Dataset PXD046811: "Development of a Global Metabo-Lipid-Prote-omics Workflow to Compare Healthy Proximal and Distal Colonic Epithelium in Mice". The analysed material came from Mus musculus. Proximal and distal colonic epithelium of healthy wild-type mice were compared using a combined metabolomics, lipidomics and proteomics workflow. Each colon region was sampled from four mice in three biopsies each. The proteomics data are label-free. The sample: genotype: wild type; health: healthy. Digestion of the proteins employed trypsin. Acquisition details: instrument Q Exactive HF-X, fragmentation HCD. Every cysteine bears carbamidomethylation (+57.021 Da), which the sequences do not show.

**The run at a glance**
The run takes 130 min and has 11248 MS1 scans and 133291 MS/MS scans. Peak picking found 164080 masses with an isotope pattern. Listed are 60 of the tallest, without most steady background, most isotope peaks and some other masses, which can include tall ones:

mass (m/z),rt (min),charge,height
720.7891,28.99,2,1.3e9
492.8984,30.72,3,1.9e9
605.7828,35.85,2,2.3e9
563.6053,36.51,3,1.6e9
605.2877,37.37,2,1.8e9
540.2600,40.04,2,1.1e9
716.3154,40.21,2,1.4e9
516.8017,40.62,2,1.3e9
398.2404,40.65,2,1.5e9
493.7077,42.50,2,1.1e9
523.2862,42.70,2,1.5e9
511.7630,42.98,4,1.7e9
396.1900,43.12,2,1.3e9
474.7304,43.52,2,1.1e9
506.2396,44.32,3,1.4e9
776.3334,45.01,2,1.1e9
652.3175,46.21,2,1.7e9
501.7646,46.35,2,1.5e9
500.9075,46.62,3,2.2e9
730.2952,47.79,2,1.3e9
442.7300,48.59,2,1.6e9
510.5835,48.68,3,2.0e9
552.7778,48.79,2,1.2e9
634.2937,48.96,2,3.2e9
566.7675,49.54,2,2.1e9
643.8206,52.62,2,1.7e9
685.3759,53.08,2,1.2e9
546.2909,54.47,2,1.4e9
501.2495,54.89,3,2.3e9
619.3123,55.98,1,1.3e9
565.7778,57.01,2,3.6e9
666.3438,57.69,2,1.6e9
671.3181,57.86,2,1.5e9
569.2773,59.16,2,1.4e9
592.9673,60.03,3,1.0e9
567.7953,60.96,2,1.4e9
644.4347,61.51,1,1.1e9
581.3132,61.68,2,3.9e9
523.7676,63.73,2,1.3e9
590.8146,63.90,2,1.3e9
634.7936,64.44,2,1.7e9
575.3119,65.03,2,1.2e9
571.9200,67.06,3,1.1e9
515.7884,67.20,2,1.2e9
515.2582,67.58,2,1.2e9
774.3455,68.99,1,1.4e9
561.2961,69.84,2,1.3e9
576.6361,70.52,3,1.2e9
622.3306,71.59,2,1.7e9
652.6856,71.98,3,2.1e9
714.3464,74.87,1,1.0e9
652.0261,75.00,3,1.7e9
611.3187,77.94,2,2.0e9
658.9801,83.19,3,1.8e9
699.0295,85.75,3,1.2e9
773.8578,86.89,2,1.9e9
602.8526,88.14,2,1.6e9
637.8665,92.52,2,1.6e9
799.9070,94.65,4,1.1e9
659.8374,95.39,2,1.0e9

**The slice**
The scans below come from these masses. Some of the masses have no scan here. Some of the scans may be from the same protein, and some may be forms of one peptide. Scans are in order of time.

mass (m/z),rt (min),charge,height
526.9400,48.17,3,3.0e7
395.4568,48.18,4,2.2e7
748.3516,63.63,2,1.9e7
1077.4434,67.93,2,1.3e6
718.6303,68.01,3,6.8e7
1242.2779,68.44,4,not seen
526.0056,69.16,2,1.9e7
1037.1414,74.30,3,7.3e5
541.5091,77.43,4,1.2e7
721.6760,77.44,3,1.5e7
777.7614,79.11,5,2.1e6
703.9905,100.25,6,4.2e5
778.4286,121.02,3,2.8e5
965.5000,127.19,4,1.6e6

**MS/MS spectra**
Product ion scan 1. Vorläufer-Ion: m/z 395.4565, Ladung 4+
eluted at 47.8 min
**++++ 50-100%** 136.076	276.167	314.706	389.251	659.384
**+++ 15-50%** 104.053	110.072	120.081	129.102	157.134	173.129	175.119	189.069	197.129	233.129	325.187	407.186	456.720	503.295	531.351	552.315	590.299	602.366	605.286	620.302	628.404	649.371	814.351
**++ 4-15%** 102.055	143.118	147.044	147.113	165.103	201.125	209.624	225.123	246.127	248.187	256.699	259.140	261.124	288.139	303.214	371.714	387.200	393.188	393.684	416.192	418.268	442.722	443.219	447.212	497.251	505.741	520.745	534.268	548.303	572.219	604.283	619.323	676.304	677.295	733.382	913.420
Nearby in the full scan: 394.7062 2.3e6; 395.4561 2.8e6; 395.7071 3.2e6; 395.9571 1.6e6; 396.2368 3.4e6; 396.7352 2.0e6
Call: QLEEGHHVPYITR
Reliability: 99%
Lower-ranked matches: none close
Protein: Mucin-2 (Muc2, Q80Z19)
Fragment ions:
ion	m/z
imm. E	102.06
imm. H	110.07
imm. Y	136.08
y1	175.12
b2-NH3	225.12
y2-NH3	259.14
y2	276.17
y5^2+	325.19
y3	389.25
b7-H2O^2+	407.19
b7^2+	416.19
b8-H2O^2+	456.72
int. HVPY	497.25
b9-NH3^2+	505.74
y4	552.32
y5	649.37
b6-H2O	676.30
b6-NH3	677.30
b7-NH3	814.35
b8-NH3	913.42
Another precursor seems to contribute: MGVNLTR, charge 2, m/z 395.72; its peaks: b2 189.07, b3 288.14, y4 503.30, y5 602.37, y6 659.38

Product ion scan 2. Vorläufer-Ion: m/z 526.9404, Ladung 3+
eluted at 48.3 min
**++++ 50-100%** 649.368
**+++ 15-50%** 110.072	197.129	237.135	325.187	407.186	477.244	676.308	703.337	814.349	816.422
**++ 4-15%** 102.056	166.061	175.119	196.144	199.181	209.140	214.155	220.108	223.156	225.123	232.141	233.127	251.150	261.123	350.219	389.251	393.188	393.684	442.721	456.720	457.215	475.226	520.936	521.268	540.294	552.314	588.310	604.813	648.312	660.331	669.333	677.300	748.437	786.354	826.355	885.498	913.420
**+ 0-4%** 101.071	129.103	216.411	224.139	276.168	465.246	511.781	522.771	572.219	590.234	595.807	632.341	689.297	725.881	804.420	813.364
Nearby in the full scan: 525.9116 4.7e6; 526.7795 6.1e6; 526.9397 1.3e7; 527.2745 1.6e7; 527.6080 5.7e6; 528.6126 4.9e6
Same neutral mass as scan 1, in a different charge state. Recurring here: that scan's y1, y2, y3, y4, y5 and y5^2+.
Call: QLEEGHHVPYITR
Reliability: 99%
Lower-ranked matches: none close
Protein: Mucin-2 (Muc2, Q80Z19)
Fragment ions:
ion	m/z
a1	101.07
imm. E	102.06
imm. H	110.07
y1	175.12
int. VP	197.13
a2	214.16
b2-H2O	224.14
b2-NH3	225.12
int. PY-CO	233.13
int. PY	261.12
y2	276.17
y5^2+	325.19
y3	389.25
b7-H2O^2+	407.19
b8-H2O^2+	456.72
b8-NH3^2+	457.22
y8^2+	511.78
prec-H2O^3+	520.94
prec-NH3^3+	521.27
y9^2+	540.29
y4	552.31
y10-H2O^2+	595.81
y10^2+	604.81
y5-NH3	632.34
y5	649.37
y11-H2O^2+	660.33
y11^2+	669.33
b6-H2O	676.31
y12^2+	725.88
y6	748.44
b7-H2O	813.36
b7-NH3	814.35
y7	885.50
b8-NH3	913.42
Another precursor seems to contribute: VHIDIGADGR, charge 2, m/z 526.78; its peaks: y2 232.14, b2 237.14, b3 350.22, b4 465.25, y5 475.23, y6 588.31, y7 703.34, y8 816.42

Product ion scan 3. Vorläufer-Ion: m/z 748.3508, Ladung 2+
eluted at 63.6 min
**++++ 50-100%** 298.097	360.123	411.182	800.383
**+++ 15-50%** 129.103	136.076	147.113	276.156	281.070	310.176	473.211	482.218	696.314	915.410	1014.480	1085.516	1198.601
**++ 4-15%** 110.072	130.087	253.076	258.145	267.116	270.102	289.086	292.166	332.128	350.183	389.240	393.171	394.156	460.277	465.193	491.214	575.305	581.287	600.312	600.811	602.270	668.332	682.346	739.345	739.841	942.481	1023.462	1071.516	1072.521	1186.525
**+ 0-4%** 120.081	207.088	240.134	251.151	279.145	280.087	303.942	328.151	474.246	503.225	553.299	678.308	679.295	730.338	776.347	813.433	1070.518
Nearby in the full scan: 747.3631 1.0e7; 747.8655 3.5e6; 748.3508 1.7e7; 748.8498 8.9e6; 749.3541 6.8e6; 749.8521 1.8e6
Call: CHLAVDPTEYYK
Reliability: 99%
Lower-ranked matches: none close
Protein: Mucin-2 (Muc2, Q80Z19)
Fragment ions:
ion	m/z
imm. H	110.07
y1-H2O	129.10
y1-NH3	130.09
imm. Y	136.08
y1	147.11
int. HL	251.15
a2	270.10
b2-H2O	280.09
y2-H2O	292.17
b2	298.10
y2	310.18
int. PTE	328.15
b3-H2O	393.17
b3	411.18
b4	482.22
int. PTEY	491.21
b9-H2O^2+	503.23
b5	581.29
y11^2+	668.33
b6-H2O	678.31
b6	696.31
prec-H2O^2+	739.35
prec-NH3^2+	739.84
y6	800.38
y7	915.41
y8	1014.48
b9	1023.46
y9	1085.52
b10	1186.53
y10	1198.60

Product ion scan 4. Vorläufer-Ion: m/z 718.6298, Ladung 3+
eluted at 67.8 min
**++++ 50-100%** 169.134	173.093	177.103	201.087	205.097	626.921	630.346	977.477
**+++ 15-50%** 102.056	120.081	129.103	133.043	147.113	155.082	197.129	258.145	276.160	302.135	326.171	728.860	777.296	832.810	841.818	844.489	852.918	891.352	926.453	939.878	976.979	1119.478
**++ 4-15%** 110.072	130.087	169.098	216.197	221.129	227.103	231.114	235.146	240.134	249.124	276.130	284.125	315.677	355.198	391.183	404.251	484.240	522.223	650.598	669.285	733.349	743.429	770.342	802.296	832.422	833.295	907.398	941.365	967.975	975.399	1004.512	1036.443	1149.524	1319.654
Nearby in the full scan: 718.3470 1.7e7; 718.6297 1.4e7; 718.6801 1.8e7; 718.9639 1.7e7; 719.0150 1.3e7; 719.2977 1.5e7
Call: GFAPVEGCGCPDHTFMDEK
Reliability: 99%
Lower-ranked matches: none close
Protein: Mucin-2 (Muc2, Q80Z19)
Fragment ions:
ion	m/z
imm. E	102.06
imm. H	110.07
imm. F	120.08
y1-H2O	129.10
y1-NH3	130.09
imm. C(cam)	133.04
y1	147.11
a2	177.10
b2	205.10
y2-H2O	258.15
int. PVE	326.17
y3	391.18
y4	522.22
y16^3+	626.92
y17^3+	650.60
y5	669.29
y6	770.34
y13^2+	777.30
y14-H2O^2+	832.81
y14-NH3^2+	833.30
y14^2+	841.82
y15^2+	891.35
y7	907.40
y17^2+	975.40
y9	1119.48

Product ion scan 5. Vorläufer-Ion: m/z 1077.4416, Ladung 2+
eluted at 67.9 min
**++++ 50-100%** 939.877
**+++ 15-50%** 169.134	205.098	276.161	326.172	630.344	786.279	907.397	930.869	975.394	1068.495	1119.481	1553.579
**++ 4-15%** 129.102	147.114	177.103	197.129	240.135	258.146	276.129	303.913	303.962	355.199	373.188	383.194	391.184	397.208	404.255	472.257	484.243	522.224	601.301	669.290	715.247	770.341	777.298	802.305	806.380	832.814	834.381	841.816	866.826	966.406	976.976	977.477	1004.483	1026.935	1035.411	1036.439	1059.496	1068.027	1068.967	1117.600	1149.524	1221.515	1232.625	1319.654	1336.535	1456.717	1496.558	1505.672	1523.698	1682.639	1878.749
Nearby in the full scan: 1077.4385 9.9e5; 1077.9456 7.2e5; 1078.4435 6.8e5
Same neutral mass as scan 4, at another charge and at about the same time. The peaks in common include that scan's y4, y5, y6, y7, y9, y13^2+, y14^2+ and y17^2+.
Call: GFAPVEGCGCPDHTFMDEK
Reliability: 99%
Lower-ranked matches: none close
Protein: Mucin-2 (Muc2, Q80Z19)
Fragment ions:
ion	m/z
y1-H2O	129.10
y1	147.11
int. PV-CO	169.13
a2	177.10
int. PV	197.13
b2	205.10
y2-H2O	258.15
y2	276.16
int. PVE	326.17
b4	373.19
int. PVEG	383.19
y3	391.18
int. APVE	397.21
b5	472.26
y4	522.22
b6	601.30
y5	669.29
y6	770.34
y13^2+	777.30
y14-H2O^2+	832.81
y14^2+	841.82
y7	907.40
b17-H2O^2+	930.87
b17^2+	939.88
y17-H2O^2+	966.41
y17^2+	975.39
b10	1035.41
y9	1119.48
y11	1336.54
y12	1496.56
y13	1553.58
y14	1682.64
b17	1878.75

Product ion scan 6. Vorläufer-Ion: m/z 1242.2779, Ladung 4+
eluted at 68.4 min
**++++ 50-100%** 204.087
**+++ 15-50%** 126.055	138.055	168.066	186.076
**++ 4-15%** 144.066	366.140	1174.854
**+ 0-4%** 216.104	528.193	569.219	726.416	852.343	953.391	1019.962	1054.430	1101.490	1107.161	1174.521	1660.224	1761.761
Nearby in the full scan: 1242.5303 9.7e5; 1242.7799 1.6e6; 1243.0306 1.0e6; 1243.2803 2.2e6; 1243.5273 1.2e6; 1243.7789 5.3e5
Call: not identified

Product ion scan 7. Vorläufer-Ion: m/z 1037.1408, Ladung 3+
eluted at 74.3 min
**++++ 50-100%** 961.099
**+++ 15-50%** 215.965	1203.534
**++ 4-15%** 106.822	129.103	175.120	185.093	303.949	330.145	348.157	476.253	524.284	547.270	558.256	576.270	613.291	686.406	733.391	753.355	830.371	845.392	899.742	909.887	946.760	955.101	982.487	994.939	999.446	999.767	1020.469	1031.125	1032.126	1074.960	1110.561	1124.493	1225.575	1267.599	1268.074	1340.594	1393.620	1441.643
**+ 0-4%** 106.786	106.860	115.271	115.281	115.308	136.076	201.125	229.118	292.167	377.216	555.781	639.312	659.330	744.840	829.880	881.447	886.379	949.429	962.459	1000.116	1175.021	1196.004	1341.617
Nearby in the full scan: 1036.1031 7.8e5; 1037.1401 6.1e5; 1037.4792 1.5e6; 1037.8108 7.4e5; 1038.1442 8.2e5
Call: LDPSYKGTVCGLCGNFDDQTKNDFTTR
Reliability: 99%
Lower-ranked matches: none close
Protein: Mucin-2 (Muc2, Q80Z19)
Fragment ions:
ion	m/z
imm. Y	136.08
y1	175.12
a2	201.13
b2	229.12
int. PSY-H2O	330.15
int. PSY	348.16
y3	377.22
int. PSYK	476.25
y4	524.28
y9-NH3^2+	547.27
y9^2+	555.78
b5-H2O	558.26
b5	576.27
y10^2+	613.29
y5	639.31
y6	753.36
y14^2+	829.88
b8-NH3	845.39
y7	881.45
y15^2+	909.89
y25^3+	961.10
y8	982.49
y17^2+	994.94
y26^3+	999.45
prec-H2O^3+	1031.13
y18^2+	1074.96
y9	1110.56
y19^2+	1124.49
y20^2+	1175.02
y21^2+	1203.53
y10	1225.58
y22^2+	1267.60
y11	1340.59

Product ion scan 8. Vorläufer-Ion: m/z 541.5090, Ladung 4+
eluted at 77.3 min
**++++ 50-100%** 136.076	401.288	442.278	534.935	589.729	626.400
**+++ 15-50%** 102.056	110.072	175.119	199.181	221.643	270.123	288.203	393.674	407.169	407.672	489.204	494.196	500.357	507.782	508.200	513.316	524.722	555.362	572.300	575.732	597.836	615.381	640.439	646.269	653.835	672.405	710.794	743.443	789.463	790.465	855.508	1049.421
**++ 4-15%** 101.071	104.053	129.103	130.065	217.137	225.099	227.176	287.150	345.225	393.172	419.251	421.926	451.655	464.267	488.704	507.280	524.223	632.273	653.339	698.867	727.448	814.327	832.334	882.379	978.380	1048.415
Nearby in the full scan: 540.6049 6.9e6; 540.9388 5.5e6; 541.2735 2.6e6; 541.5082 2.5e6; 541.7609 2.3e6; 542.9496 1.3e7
Call: CSCYHHGLYLEAGDVILR
Reliability: 99%
Lower-ranked matches: none close
Protein: Mucin-2 (Muc2, Q80Z19)
Fragment ions:
ion	m/z
imm. E	102.06
imm. H	110.07
imm. Y	136.08
y1	175.12
y2	288.20
y3	401.29
b7^2+	451.66
y4	500.36
b8^2+	508.20
b9^2+	589.73
y5	615.38
b10^2+	646.27
y6	672.41
b11^2+	710.79
y7	743.44
b14^2+	832.33
Another precursor seems to contribute: QWYESHYALPLGR, charge 3, m/z 540.60; its peaks: y3 345.23, y4 442.28, y5 555.36, y6 626.40, y7 789.46

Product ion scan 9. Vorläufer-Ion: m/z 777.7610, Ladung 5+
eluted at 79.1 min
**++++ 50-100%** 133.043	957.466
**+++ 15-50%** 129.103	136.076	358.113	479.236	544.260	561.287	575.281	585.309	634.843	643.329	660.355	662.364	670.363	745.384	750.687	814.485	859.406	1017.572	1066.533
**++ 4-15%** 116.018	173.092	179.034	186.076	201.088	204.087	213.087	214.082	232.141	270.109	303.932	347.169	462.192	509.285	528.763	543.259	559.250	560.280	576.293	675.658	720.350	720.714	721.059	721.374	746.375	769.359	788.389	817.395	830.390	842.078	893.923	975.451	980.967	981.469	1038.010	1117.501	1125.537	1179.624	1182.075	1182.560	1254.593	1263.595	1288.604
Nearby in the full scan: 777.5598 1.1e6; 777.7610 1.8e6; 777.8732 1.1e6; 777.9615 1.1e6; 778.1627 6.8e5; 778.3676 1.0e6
Call: KPRPTSCQTLVAGYYHTECISGCVCPDGLLDDGR at M+2
Reliability: 90%
Lower-ranked matches: none close
Protein: Mucin-2 (Muc2, Q80Z19)
Fragment ions:
ion	m/z
imm. C(cam)	133.04
imm. Y	136.08
y2	232.14
int. PDG	270.11
y3	347.17
y4	462.19
y9^2+	479.24
b9^2+	528.76
y10^2+	559.25
y5	575.28
b10^2+	585.31
b11^2+	634.84
b12^2+	670.36
y7	745.38
b19^3+	750.69
b20^3+	788.39
b21^3+	817.40
y9	957.47
y10	1117.50
b19^2+	1125.54
b20^2+	1182.08

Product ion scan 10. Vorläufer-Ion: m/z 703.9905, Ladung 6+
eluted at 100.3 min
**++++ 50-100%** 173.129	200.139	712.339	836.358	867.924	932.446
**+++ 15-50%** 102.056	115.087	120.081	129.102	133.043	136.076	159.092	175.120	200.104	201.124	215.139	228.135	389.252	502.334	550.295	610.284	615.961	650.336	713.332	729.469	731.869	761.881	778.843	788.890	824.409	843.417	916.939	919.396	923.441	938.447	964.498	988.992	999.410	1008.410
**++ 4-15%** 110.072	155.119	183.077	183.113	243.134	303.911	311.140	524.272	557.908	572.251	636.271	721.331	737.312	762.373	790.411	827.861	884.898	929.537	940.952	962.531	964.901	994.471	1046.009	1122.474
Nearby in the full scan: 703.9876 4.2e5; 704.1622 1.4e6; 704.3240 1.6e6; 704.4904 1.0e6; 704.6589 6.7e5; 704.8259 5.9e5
Call: AQSSCHDKLDWLDDPCSLNIESANYAEHWCSLLKR
Reliability: 99%
Lower-ranked matches: none close
Protein: Mucin-2 (Muc2, Q80Z19)
Fragment ions:
ion	m/z
imm. E	102.06
imm. H	110.07
imm. C(cam)	133.04
imm. Y	136.08
imm. W	159.09
int. SL-CO	173.13
y1	175.12
b2-NH3	183.08
int. SL-H2O	183.11
b2	200.10
y3-NH3^2+	200.14
int. SL	201.12
int. IE-CO	215.14
int. LN	228.14
int. IE	243.13
y8^2+	550.30
b14^3+	557.91
int. PCSLN	572.25
y10^2+	650.34
b12^2+	721.33
y11^2+	731.87
b13^2+	778.84
y12^2+	788.89
y13^2+	824.41
b14^2+	836.36
y14^2+	867.92
y15-H2O^2+	923.44
y15^2+	932.45
y7	962.53
b16^2+	964.90
y16^2+	988.99
b17-H2O^2+	999.41
b17^2+	1008.41
y17^2+	1046.01

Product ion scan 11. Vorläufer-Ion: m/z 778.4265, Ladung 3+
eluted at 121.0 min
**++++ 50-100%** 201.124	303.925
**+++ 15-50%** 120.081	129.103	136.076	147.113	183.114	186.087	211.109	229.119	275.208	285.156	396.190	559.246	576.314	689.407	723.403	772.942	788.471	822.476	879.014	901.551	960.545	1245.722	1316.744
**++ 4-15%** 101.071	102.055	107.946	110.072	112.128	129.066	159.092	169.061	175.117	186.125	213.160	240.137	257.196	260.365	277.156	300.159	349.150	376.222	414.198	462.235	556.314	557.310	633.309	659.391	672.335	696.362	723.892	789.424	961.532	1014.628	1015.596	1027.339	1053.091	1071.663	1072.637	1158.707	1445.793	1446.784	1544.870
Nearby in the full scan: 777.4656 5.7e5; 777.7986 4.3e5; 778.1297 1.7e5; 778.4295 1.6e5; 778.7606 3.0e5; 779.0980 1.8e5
Call: EVGQYLVVEASSGIIVIWDKK
Reliability: 90%
Lower-ranked matches: none close
Protein: Mucin-2 (Muc2, Q80Z19)
Fragment ions:
ion	m/z
imm. Q	101.07
a1	102.06
y1-H2O	129.10
imm. Y	136.08
y1	147.11
imm. W	159.09
int. GQ	186.09
a2	201.12
b2-H2O	211.11
int. LV	213.16
b2	229.12
y2-H2O	257.20
y2	275.21
int. YL	277.16
int. VGQ	285.16
int. GQY	349.15
int. YLV	376.22
b4-H2O	396.19
b4	414.20
int. GQYL	462.24
b5-H2O	559.25
y4	576.31
b6-H2O	672.34
y5	689.41
y13^2+	723.40
y14^2+	772.94
y6	788.47
b7	789.42
y15^2+	822.48
y16^2+	879.01
y7	901.55
y17^2+	960.55
y8	1014.63
y19^2+	1053.09
y9	1071.66
y10	1158.71
y11	1245.72
y12	1316.74
y13	1445.79
y13 13C	1446.78
y14	1544.87

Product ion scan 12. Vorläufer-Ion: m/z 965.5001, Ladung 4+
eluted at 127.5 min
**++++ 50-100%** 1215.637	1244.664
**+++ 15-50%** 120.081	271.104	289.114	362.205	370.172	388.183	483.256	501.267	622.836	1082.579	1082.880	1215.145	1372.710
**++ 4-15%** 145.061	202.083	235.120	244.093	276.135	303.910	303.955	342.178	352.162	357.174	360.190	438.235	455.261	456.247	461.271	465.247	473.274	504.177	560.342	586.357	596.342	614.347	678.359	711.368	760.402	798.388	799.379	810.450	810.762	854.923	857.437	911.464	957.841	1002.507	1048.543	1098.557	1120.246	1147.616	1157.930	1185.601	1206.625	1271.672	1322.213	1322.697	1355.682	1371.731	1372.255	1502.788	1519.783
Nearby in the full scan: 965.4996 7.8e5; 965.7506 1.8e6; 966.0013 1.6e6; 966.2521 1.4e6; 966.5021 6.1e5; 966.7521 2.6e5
Call: SGGSVLLNEMEVTLPHVAASFSIFQPSSYHIVVNTK
Reliability: 99%
Lower-ranked matches: none close
Protein: Mucin-2 (Muc2, Q80Z19)
Fragment ions:
ion	m/z
imm. F	120.08
b2	145.06
b3	202.08
int. PH	235.12
int. NE	244.09
b4-H2O	271.10
int. FQ	276.14
b4	289.11
int. LNE	357.17
a5	360.19
y3	362.21
b5-H2O	370.17
b5	388.18
y4	461.27
a6	473.27
b6-H2O	483.26
b6	501.27
int. NEME	504.18
y5	560.34
a7	586.36
b7-H2O	596.34
b7	614.35
y11^2+	622.84
y12-NH3^2+	678.36
b8-NH3	711.37
y13^2+	760.40
b9	857.44
y26^3+	957.84
y19^2+	1048.54
y30^3+	1120.25
y10	1147.62
y31^3+	1157.93
y22-NH3^2+	1206.63
y22^2+	1215.15
y22^2+ 13C	1215.64
y11	1244.66
y23^2+	1271.67
y24^2+	1322.21
y12-NH3	1355.68
y25^2+	1371.73
y12	1372.71
y13-NH3	1502.79
y13	1519.78

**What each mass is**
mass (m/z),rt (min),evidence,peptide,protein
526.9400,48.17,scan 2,QLEEGHHVPYITR,Muc2
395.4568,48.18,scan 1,QLEEGHHVPYITR,Muc2
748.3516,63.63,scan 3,CHLAVDPTEYYK,Muc2
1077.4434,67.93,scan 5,GFAPVEGCGCPDHTFMDEK,Muc2
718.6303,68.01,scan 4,GFAPVEGCGCPDHTFMDEK,Muc2
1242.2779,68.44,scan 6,unlabelled,-
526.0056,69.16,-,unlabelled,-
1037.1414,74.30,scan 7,LDPSYKGTVCGLCGNFDDQTKNDFTTR,Muc2
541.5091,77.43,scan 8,CSCYHHGLYLEAGDVILR,Muc2
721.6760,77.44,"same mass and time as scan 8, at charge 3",CSCYHHGLYLEAGDVILR,Muc2
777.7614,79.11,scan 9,KPRPTSCQTLVAGYYHTECISGCVCPDGLLDDGR at M+2,Muc2
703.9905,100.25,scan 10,AQSSCHDKLDWLDDPCSLNIESANYAEHWCSLLKR,Muc2
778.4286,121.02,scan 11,EVGQYLVVEASSGIIVIWDKK,Muc2
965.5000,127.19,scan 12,SGGSVLLNEMEVTLPHVAASFSIFQPSSYHIVVNTK,Muc2

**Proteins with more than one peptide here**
- Scans 1, 2, 3, 4, 5, 7, 8, 9, 10, 11 and 12: 9 peptides of Mucin-2 (Muc2, Q80Z19). These scans cover residues 460-495, 557-591, 599-610, 689-707, 716-733, 776-809, 938-971 and 978-1004 of its 4576 residues.